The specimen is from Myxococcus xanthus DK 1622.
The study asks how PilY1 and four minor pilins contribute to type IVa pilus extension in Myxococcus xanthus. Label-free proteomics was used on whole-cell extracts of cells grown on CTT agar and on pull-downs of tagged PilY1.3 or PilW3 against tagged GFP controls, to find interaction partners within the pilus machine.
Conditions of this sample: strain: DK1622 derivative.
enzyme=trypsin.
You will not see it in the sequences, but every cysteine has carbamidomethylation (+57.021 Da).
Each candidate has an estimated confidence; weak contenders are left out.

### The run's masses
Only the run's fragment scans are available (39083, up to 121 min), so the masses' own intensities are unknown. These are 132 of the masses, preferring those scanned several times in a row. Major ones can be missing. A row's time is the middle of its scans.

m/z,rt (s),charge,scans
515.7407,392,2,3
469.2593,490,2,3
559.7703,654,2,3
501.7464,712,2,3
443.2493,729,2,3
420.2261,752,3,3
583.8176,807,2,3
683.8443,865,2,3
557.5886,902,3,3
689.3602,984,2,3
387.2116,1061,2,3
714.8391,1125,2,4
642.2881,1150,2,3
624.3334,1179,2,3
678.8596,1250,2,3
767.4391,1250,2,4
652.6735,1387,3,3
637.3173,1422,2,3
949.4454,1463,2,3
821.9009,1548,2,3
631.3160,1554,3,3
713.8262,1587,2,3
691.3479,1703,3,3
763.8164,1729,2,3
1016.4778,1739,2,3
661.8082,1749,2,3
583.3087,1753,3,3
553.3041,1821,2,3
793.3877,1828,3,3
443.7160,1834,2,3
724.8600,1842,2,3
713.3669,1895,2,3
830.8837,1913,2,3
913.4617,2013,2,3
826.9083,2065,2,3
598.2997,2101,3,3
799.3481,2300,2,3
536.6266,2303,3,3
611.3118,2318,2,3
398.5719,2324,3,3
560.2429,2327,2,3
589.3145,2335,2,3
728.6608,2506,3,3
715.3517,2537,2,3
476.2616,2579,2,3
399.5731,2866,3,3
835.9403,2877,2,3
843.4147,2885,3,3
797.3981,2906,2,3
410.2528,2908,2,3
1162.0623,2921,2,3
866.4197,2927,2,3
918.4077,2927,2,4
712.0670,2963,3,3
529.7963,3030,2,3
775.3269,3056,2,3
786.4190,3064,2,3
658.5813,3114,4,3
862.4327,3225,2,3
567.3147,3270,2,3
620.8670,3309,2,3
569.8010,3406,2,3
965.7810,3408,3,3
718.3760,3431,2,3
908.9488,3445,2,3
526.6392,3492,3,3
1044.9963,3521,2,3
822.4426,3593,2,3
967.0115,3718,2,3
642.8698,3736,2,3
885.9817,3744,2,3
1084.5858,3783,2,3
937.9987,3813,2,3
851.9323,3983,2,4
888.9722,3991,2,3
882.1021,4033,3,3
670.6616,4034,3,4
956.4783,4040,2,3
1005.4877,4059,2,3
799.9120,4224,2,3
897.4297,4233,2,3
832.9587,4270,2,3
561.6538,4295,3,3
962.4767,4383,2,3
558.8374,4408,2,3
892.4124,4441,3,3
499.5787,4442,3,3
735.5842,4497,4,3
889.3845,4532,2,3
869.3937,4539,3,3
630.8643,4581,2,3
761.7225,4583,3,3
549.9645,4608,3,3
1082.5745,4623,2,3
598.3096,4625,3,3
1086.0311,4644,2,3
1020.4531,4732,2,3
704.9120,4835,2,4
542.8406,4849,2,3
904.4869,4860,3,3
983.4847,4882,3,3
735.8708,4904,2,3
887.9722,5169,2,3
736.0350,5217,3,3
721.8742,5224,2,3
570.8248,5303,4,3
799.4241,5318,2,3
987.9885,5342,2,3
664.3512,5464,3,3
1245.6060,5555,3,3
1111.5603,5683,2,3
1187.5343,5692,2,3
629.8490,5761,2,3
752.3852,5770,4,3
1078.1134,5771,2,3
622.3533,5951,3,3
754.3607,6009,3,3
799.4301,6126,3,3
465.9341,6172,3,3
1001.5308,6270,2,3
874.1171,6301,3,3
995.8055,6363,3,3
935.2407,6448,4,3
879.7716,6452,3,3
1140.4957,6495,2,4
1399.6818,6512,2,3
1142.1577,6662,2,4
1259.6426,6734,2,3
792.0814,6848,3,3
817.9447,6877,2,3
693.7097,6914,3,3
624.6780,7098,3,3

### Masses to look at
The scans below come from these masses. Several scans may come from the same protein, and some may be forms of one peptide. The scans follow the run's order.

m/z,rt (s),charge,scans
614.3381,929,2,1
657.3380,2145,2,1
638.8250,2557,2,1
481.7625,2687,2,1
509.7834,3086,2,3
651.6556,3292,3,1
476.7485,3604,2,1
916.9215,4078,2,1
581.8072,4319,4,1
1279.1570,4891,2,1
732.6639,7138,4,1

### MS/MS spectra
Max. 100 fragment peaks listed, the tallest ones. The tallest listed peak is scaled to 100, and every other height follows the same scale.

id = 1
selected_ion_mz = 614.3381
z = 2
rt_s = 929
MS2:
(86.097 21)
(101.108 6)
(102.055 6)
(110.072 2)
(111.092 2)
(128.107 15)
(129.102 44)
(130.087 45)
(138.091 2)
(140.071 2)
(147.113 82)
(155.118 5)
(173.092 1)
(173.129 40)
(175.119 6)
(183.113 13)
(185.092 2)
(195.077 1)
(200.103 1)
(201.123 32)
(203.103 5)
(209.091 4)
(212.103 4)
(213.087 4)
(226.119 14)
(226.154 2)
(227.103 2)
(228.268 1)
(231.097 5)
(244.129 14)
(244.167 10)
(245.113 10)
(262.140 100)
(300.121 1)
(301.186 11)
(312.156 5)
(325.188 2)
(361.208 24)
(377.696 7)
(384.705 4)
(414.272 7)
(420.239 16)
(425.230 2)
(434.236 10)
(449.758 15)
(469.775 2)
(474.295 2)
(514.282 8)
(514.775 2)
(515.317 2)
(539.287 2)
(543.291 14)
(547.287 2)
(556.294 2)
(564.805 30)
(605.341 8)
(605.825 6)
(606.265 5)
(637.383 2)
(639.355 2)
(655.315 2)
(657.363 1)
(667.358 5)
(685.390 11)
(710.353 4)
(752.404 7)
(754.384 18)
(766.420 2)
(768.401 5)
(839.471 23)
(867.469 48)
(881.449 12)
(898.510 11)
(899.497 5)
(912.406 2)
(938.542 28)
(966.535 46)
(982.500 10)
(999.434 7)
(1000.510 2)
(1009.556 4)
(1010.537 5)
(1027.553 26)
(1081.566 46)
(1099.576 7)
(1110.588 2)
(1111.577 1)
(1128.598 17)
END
Peak annotations:
147.11  y(1)
262.14  y(2)
361.21  y(3)
474.30  y(4)
685.39  y(6)
898.51  y(8)
449.76  y(8)++
1027.55  y(9)
514.28  y(9)++
1128.60  y(10)
564.81  y(10)++
201.12  b(2)
543.29  b(5)
754.38  b(7)
377.70  b(7)++
867.47  b(8)
434.24  b(8)++
966.54  b(9)
1081.57  b(10)
129.10  y(1)-H2O
130.09  y(1)-NH3
244.13  y(2)-H2O
245.11  y(2)-NH3
1110.59  y(10)-H2O
1111.58  y(10)-NH3
556.29  y(10)-NH3++
183.11  b(2)-H2O
312.16  b(3)-H2O
425.23  b(8)-H2O++
173.13  a(2)
839.47  a(8)
938.54  a(9)
605.83  parent-NH3++
203.10  TE-CO internal
212.10  PN internal
213.09  TE-H2O internal
231.10  TE internal
325.19  PNI internal
539.29  PNIVD internal
86.10  imm. L/I
101.11  imm. K
102.06  imm. E
Suggested sequence: VTEGRPNIVDK, 0.99
Protein: Carbamoyl phosphate synthase large chain (carB, Q1D6Y8)

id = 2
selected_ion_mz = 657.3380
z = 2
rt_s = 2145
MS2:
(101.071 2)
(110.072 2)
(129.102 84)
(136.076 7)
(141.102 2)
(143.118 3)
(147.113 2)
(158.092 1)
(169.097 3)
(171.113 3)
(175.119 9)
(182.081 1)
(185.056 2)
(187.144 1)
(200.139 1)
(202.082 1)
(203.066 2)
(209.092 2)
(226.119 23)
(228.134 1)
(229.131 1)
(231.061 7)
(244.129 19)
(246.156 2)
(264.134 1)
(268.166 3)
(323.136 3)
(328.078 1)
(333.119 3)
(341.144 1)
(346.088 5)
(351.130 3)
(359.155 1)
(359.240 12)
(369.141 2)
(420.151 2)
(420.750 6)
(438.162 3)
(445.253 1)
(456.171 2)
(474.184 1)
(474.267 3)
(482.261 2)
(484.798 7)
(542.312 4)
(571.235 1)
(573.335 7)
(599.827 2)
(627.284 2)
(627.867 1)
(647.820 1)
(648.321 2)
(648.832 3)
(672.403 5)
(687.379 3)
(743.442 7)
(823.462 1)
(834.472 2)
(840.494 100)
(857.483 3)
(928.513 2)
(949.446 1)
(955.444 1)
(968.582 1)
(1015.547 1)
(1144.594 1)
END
Peak annotations:
175.12  y(1)
246.16  y(2)
359.24  y(3)
474.27  y(4)
573.34  y(5)
672.40  y(6)
743.44  y(7)
840.49  y(8)
420.75  y(8)++
968.58  y(9)
484.80  y(9)++
542.31  y(10)++
599.83  y(11)++
231.06  b(2)
346.09  b(3)
474.18  b(4)
571.24  b(5)
955.44  b(9)
158.09  y(1)-NH3
229.13  y(2)-NH3
823.46  y(8)-NH3
328.08  b(3)-H2O
456.17  b(4)-H2O
203.07  a(2)
648.83  parent-NH3++
141.10  PA-CO internal
143.12  AV-CO internal
169.10  PA internal
171.11  AV internal
244.13  DK internal
268.17  PAV internal
359.16  DDK internal
482.26  PAVVD internal
Suggested sequence: DDDKPAVVDLAR, 0.99
Protein: Carbamoyl phosphate synthase large chain (carB, Q1D6Y8)

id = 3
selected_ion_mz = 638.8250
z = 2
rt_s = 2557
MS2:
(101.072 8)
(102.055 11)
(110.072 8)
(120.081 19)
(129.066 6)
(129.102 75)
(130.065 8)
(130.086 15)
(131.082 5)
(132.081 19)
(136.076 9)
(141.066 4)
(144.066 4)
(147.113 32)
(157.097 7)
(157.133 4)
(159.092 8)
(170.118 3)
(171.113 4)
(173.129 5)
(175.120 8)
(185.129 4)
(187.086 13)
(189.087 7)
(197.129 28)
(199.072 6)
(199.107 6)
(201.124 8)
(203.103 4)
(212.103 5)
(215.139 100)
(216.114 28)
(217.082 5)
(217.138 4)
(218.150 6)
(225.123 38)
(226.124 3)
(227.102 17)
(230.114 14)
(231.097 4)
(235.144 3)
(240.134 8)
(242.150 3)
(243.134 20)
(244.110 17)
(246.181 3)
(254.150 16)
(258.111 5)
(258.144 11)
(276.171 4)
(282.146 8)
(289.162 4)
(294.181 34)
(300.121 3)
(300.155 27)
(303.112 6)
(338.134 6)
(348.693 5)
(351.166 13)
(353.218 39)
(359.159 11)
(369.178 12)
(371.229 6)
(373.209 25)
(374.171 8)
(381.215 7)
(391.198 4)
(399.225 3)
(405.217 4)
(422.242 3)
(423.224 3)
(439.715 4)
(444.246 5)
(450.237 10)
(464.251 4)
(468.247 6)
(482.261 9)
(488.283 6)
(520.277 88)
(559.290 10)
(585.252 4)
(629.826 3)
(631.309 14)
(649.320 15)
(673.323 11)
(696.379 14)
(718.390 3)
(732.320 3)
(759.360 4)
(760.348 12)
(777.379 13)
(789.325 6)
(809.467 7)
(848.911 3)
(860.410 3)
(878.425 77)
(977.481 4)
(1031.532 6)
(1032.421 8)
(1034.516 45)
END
Peak annotations:
147.11  y(1)
294.18  y(2)
423.22  y(3)
520.28  y(4)
649.32  y(5)
777.38  y(6)
878.43  y(7)
439.72  y(7)++
1034.52  y(9)
243.13  b(2)
300.16  b(3)
399.23  b(4)
129.10  y(1)-H2O
130.09  y(1)-NH3
276.17  y(2)-H2O
405.22  y(3)-H2O
631.31  y(5)-H2O
759.36  y(6)-H2O
760.35  y(6)-NH3
860.41  y(7)-H2O
225.12  b(2)-H2O
282.15  b(3)-H2O
381.22  b(4)-H2O
482.26  b(5)-H2O
102.06  a(1)
215.14  a(2)
371.23  a(4)
629.83  parent-H2O++
157.10  GV internal
171.11  LG internal
173.13  VT-CO internal
199.11  EP-CO internal
201.12  VT internal
212.10  TQ-H2O internal
227.10  EP internal
230.11  TQ internal
240.13  GVT-H2O internal
258.11  QE internal
258.14  GVT internal
359.16  TQE internal
374.17  PEF internal
101.07  imm. Q
120.08  imm. F
Suggested sequence: ELGVTQEPEFK, 0.99
Protein: Carbamoyl phosphate synthase large chain (carB, Q1D6Y8)

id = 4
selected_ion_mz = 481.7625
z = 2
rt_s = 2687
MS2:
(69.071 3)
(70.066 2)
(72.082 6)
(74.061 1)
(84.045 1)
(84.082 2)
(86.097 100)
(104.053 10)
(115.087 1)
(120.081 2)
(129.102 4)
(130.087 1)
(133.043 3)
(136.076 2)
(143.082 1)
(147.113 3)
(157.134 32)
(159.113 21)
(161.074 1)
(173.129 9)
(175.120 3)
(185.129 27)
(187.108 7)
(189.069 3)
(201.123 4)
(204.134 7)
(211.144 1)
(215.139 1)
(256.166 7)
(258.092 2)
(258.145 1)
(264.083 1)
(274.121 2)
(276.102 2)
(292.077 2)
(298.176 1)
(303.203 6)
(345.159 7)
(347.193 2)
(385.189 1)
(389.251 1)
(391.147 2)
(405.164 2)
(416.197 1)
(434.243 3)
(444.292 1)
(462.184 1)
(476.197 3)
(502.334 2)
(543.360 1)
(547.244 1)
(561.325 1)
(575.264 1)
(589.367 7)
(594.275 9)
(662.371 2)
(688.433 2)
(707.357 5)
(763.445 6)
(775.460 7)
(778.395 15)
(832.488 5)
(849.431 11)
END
Peak annotations:
147.11  y(1)
204.13  y(2)
303.20  y(3)
434.24  y(4)
594.28  y(5)
707.36  y(6)
778.40  y(7)
849.43  y(8)
185.13  b(2)
256.17  b(3)
129.10  y(1)-H2O
130.09  y(1)-NH3
187.11  y(2)-NH3
157.13  a(2)
115.09  AA-CO internal
143.08  AA internal
264.08  CM-CO internal
274.12  LC internal
292.08  CM internal
345.16  ALC internal
391.15  CMV internal
405.16  LCM internal
416.20  AALC internal
476.20  ALCM internal
72.08  imm. V
84.08  imm. K-NH3
86.10  imm. L/I
104.05  imm. M
133.04  imm. C(cam)
Suggested sequence: IAALCMVGK, 0.99
Protein: Carbamoyl phosphate synthase large chain (carB, Q1D6Y8)
Looks chimeric with: SVLTTLAEK (2+), giving y(3) 347.19, y(5) 561.33, y(6) 662.37, y(7) 775.46

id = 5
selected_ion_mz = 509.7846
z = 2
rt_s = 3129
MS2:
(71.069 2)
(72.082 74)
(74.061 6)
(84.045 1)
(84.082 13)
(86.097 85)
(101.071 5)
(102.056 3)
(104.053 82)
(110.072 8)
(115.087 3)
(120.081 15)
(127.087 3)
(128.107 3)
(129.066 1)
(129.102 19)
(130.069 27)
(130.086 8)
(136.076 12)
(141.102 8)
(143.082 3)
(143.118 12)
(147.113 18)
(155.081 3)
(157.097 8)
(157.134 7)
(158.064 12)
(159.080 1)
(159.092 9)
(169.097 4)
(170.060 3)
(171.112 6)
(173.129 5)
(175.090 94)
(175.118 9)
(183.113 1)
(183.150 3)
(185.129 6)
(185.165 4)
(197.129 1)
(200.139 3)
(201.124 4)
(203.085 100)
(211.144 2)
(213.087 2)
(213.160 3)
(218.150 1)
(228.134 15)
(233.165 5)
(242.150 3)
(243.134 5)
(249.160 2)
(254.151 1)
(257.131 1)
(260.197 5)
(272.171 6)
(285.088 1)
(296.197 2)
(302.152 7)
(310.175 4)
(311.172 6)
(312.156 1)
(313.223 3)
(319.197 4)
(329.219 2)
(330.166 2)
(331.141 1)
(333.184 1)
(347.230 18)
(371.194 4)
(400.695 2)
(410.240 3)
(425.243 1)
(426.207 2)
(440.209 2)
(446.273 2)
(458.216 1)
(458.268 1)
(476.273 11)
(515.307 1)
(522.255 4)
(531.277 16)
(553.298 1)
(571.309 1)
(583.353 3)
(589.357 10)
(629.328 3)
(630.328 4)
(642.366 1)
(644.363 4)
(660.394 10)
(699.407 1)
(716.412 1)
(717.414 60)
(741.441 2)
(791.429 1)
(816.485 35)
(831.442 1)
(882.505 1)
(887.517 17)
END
Peak annotations:
147.11  y(1)
260.20  y(2)
347.23  y(3)
476.27  y(4)
589.36  y(5)
660.39  y(6)
717.41  y(7)
816.49  y(8)
887.52  y(9)
203.09  b(2)
302.15  b(3)
129.10  y(1)-H2O
130.09  y(1)-NH3
329.22  y(3)-H2O
699.41  y(7)-H2O
175.09  a(2)
101.07  GA-CO internal
129.07  GA internal
143.12  AV-CO internal
157.10  VG internal
157.13  AL-CO internal
171.11  AV internal
173.13  SL-CO internal
183.11  SL-H2O internal
185.13  AL internal
201.12  SL internal
228.13  AVG internal
242.15  GAL internal
243.13  LE internal
312.16  LES-H2O internal
330.17  LES internal
371.19  GALE internal
72.08  imm. V
84.05  imm. E-H2O
84.08  imm. K-NH3
86.10  imm. L/I
102.06  imm. E
104.05  imm. M
Suggested sequence: MAVGALESLK, 0.99
Protein: Carbamoyl phosphate synthase large chain (carB, Q1D6Y8)

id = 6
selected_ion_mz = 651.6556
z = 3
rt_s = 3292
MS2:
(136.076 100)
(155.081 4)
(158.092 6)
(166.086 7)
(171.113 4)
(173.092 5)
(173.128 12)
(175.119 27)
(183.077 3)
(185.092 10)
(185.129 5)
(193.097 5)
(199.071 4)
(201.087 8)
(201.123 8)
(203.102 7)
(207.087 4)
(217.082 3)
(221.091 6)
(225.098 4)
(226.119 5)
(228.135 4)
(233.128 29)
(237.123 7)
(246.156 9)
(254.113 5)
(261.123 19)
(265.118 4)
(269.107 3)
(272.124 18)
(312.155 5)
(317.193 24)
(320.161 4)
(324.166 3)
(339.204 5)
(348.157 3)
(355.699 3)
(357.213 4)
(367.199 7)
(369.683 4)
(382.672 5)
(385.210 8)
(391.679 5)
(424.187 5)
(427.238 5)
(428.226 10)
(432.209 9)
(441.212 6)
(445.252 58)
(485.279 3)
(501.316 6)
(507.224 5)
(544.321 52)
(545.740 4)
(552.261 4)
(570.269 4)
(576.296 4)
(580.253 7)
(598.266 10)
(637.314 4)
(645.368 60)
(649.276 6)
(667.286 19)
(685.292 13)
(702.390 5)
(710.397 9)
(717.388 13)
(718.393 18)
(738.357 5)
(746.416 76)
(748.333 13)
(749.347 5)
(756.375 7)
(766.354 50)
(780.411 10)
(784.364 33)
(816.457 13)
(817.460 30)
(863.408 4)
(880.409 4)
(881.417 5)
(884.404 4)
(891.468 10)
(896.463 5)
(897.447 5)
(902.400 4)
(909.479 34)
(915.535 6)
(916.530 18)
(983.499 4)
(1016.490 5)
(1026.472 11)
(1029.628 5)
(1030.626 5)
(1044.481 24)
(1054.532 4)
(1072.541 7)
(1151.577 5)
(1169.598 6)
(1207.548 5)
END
Peak annotations:
175.12  y(1)
246.16  y(2)
317.19  y(3)
445.25  y(4)
544.32  y(5)
645.37  y(6)
746.42  y(7)
909.48  y(8)
1072.54  y(9)
1169.60  y(10)
217.08  b(2)
598.27  b(5)
685.29  b(6)
784.36  b(7)
881.42  b(8)
441.21  b(8)++
1044.48  b(9)
1207.55  b(10)
158.09  y(1)-NH3
427.24  y(4)-H2O
428.23  y(4)-NH3
891.47  y(8)-H2O
1054.53  y(9)-H2O
1151.58  y(10)-H2O
576.30  y(10)-H2O++
199.07  b(2)-H2O
312.16  b(3)-H2O
580.25  b(5)-H2O
667.29  b(6)-H2O
766.35  b(7)-H2O
863.41  b(8)-H2O
432.21  b(8)-H2O++
1026.47  b(9)-H2O
570.27  a(5)
756.38  a(7)
1016.49  a(9)
173.13  SL-CO internal
185.09  TT-H2O internal
201.12  SL internal
203.10  TT internal
207.09  HS-H2O internal
225.10  HS internal
228.14  VQ internal
233.13  PY-CO internal
237.12  YT-CO internal
261.12  PY internal
265.12  YT internal
269.11  MH internal
324.17  HSV internal
424.19  PYY internal
136.08  imm. Y
Suggested sequence: ESLMHSVPYYTTVQAAR, 0.99
Protein: Carbamoyl phosphate synthase large chain (carB, Q1D6Y8)
Looks chimeric with: EAALVVSEGGVLR (2+), giving b(2) 201.09, b(3) 272.12, b(4) 385.21, y(5) 501.32, y(7) 717.39, y(8) 816.46

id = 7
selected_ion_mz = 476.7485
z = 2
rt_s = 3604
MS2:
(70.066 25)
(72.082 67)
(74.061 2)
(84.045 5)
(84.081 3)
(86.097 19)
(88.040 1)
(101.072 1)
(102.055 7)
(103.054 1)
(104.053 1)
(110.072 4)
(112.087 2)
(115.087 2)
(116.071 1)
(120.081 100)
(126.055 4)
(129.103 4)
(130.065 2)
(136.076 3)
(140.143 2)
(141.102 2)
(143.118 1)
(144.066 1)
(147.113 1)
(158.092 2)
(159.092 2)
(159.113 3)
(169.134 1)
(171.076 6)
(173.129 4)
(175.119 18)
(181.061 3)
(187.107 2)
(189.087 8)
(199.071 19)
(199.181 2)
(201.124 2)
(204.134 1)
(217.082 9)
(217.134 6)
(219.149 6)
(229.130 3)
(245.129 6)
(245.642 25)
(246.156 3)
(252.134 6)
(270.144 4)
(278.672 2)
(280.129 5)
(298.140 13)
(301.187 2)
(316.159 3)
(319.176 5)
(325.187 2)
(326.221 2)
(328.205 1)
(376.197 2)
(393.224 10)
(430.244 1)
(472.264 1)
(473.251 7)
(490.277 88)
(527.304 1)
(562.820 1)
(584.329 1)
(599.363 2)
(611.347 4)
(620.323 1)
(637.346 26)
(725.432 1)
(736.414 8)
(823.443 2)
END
Peak annotations:
175.12  y(1)
246.16  y(2)
393.22  y(3)
490.28  y(4)
245.64  y(4)++
637.35  y(5)
319.18  y(5)++
736.41  y(6)
823.44  y(7)
217.08  b(2)
158.09  y(1)-NH3
229.13  y(2)-NH3
376.20  y(3)-NH3
472.26  y(4)-H2O
473.25  y(4)-NH3
620.32  y(5)-NH3
199.07  b(2)-H2O
298.14  b(3)-H2O
102.06  a(1)
189.09  a(2)
159.11  SV-CO internal
187.11  SV internal
217.13  FP-CO internal
245.13  FP internal
70.07  imm. P
72.08  imm. V
84.05  imm. E-H2O
112.09  imm. R-NH3
120.08  imm. F
Suggested sequence: ESVFPFAR, 0.99
Protein: Carbamoyl phosphate synthase large chain (carB, Q1D6Y8)

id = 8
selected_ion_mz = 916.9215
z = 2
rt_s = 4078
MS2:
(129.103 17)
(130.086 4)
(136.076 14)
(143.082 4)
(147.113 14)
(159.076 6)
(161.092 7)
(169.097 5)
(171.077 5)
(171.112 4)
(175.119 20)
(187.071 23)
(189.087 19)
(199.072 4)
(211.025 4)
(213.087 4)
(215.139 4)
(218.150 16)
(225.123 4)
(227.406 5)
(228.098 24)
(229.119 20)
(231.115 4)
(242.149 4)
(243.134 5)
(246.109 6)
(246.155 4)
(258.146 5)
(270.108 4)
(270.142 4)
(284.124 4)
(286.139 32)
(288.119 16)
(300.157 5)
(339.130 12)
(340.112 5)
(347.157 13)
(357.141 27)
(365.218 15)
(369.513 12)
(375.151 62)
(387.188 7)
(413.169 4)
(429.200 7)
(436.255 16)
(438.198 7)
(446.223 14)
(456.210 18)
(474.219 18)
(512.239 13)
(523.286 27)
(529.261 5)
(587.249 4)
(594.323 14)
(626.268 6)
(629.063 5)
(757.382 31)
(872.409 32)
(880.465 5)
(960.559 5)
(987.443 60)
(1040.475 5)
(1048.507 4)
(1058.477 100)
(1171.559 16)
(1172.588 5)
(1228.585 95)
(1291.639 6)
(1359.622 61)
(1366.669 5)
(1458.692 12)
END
Peak annotations:
147.11  y(1)
218.15  y(2)
365.22  y(3)
436.26  y(4)
523.29  y(5)
594.32  y(6)
757.38  y(7)
872.41  y(8)
987.44  y(9)
1058.48  y(10)
1171.56  y(11)
1228.59  y(12)
1359.62  y(13)
1458.69  y(14)
189.09  b(2)
246.11  b(3)
375.15  b(4)
474.22  b(5)
129.10  y(1)-H2O
130.09  y(1)-NH3
1040.48  y(10)-H2O
171.08  b(2)-H2O
228.10  b(3)-H2O
357.14  b(4)-H2O
456.21  b(5)-H2O
587.25  b(6)-H2O
161.09  a(2)
347.16  a(4)
446.22  a(5)
159.08  TG internal
171.11  GL internal
187.07  GE internal
229.12  EV internal
231.12  VM internal
242.15  GLA internal
270.11  TGE-H2O internal
286.14  GEV internal
288.12  TGE internal
300.16  LAN[Deamidated] internal
387.19  TGEV internal
136.08  imm. Y
Suggested sequence: STGEVMGLAN[Deamidated]DYASAFAK, 0.99
Protein: Carbamoyl phosphate synthase large chain (carB, Q1D6Y8)

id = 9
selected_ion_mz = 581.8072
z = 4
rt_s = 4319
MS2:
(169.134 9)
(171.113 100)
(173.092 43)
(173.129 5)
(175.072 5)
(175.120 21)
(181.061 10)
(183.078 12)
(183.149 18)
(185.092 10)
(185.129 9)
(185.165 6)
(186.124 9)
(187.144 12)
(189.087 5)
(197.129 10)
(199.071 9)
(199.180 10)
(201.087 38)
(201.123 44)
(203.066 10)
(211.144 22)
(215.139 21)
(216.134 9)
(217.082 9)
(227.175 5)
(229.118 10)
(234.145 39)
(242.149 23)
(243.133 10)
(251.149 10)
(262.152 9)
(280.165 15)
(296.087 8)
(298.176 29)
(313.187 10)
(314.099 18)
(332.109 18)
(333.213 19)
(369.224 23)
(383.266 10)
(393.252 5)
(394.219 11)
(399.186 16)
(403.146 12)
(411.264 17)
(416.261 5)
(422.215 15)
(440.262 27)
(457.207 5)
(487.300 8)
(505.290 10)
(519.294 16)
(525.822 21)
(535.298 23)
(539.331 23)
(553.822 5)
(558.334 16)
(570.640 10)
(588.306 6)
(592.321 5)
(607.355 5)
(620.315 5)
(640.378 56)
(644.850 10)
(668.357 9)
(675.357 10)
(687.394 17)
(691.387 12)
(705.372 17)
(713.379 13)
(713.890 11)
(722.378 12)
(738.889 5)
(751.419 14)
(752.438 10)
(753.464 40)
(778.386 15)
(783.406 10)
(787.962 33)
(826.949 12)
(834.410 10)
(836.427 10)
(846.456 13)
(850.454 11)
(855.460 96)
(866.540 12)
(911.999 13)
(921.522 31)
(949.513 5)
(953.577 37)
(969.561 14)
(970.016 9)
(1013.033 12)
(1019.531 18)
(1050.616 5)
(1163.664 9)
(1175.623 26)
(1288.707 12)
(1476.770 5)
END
Peak annotations:
234.15  y(2)
333.21  y(3)
519.29  y(4)
705.37  y(5)
834.41  y(6)
1019.53  y(8)
1175.62  y(10)
1288.71  y(11)
644.85  y(11)++
713.38  y(12)++
826.95  y(15)++
855.46  y(16)++
570.64  y(16)+++
912.00  y(17)++
1013.03  y(19)++
171.11  b(2)
216.13  y(2)-H2O
846.46  y(16)-H2O++
314.10  ESD-H2O internal
332.11  ESD internal
403.15  AESD internal
Suggested sequence: VAESDIGGGLHLGVGKEWWVSK, 0.99
Protein: Outer membrane protein beta-barrel domain-containing protein (MXAN_0924, Q1DDT8)

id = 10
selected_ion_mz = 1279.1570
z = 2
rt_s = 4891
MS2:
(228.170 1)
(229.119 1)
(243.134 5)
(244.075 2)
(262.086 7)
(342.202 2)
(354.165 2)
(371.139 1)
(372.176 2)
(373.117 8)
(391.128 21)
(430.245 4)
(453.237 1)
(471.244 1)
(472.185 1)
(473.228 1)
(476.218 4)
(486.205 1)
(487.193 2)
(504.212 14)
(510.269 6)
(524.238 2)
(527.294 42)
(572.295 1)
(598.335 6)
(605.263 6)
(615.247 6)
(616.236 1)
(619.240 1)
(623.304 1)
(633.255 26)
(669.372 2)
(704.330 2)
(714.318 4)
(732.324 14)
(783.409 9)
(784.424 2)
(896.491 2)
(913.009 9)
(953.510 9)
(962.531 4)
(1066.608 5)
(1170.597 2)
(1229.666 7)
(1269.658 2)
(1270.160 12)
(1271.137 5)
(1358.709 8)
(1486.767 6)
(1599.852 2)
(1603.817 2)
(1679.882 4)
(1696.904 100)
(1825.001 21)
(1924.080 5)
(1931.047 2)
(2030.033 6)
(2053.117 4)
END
Peak annotations:
430.25  y(4)
527.29  y(5)
598.34  y(6)
669.37  y(7)
783.41  y(8)
896.49  y(9)
953.51  y(10)
1066.61  y(11)
1229.67  y(12)
1358.71  y(13)
1486.77  y(14)
1599.85  y(15)
1696.90  y(16)
1825.00  y(17)
913.01  y(17)++
1924.08  y(18)
962.53  y(18)++
2053.12  y(19)
262.09  b(2)
391.13  b(3)
504.21  b(4)
633.26  b(5)
732.32  b(6)
1603.82  b(13)
2030.03  b(18)
510.27  y(5)-NH3
1679.88  y(16)-NH3
244.08  b(2)-H2O
373.12  b(3)-H2O
486.21  b(4)-H2O
615.25  b(5)-H2O
714.32  b(6)-H2O
476.22  a(4)
605.26  a(5)
704.33  a(6)
1269.66  parent-H2O++
1270.16  parent-NH3++
228.17  VK internal
229.12  EV internal
243.13  EL internal
342.20  LEV internal
354.17  ELE-H2O internal
372.18  ELE internal
471.24  ELEV internal
473.23  TELE internal
Suggested sequence: CTELEVKPLQEYLGINAAPPGTR as its M+1 isotope, 0.99
Protein: Carbamoyl phosphate synthase large chain (carB, Q1D6Y8)

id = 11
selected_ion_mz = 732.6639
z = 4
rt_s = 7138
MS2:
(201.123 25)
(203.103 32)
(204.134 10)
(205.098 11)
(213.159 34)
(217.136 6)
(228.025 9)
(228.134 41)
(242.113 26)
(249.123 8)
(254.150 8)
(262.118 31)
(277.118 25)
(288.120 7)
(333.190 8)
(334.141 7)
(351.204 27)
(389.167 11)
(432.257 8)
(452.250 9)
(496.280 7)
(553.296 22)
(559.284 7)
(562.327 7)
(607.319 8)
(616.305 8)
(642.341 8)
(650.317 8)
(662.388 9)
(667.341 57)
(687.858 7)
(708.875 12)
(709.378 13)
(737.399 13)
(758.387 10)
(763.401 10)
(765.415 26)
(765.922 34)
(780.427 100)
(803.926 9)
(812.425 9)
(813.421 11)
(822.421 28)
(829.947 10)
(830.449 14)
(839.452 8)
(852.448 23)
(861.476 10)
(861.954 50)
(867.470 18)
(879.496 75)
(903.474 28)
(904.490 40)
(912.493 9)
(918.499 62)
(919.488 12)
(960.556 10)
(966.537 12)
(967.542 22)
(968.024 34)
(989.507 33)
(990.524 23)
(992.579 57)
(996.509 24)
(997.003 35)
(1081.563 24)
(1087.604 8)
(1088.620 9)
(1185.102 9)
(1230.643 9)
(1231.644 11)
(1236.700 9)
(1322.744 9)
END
Peak annotations:
204.13  y(2)
351.20  y(3)
452.25  y(4)
553.30  y(5)
667.34  y(6)
780.43  y(7)
879.50  y(8)
992.58  y(9)
201.12  b(2)
867.47  b(8)
966.54  b(9)
1081.56  b(10)
1322.74  b(12)
861.95  b(16)++
918.50  b(17)++
968.02  b(18)++
333.19  y(3)-H2O
650.32  y(6)-NH3
763.40  y(7)-NH3
861.48  y(8)-H2O
203.10  TT internal
205.10  FG internal
213.16  IV internal
228.13  NI internal
249.12  TF internal
288.12  TEG internal
967.54  b(9) iso1
Suggested sequence: VTEGRPNIVDKIVDGEIVLVINTTFGK as its M+1 isotope, 0.99
Protein: Carbamoyl phosphate synthase large chain (carB, Q1D6Y8)

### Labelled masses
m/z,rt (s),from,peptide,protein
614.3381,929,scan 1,VTEGRPNIVDK,carB
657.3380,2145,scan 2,DDDKPAVVDLAR,carB
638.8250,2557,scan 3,ELGVTQEPEFK,carB
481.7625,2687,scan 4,IAALCMVGK,carB
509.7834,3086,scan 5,MAVGALESLK,carB
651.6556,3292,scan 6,ESLMHSVPYYTTVQAAR,carB
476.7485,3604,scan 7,ESVFPFAR,carB
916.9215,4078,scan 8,STGEVMGLAN[Deamidated]DYASAFAK,carB
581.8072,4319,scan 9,VAESDIGGGLHLGVGKEWWVSK,Outer membrane protein beta-barrel domain-containing protein (Q1DDT8)
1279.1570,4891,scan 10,CTELEVKPLQEYLGINAAPPGTR as its M+1 isotope,carB
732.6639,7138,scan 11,VTEGRPNIVDKIVDGEIVLVINTTFGK as its M+1 isotope,carB

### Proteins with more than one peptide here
- Scans 1, 2, 3, 4, 5, 6, 7, 8, 10 and 11: 10 peptides of Carbamoyl phosphate synthase large chain (carB, Q1D6Y8). These scans cover residues 865-873, 877-887, 893-900, 914-931, 952-963, 995-1021 and 1033-1082 of its 1083 residues.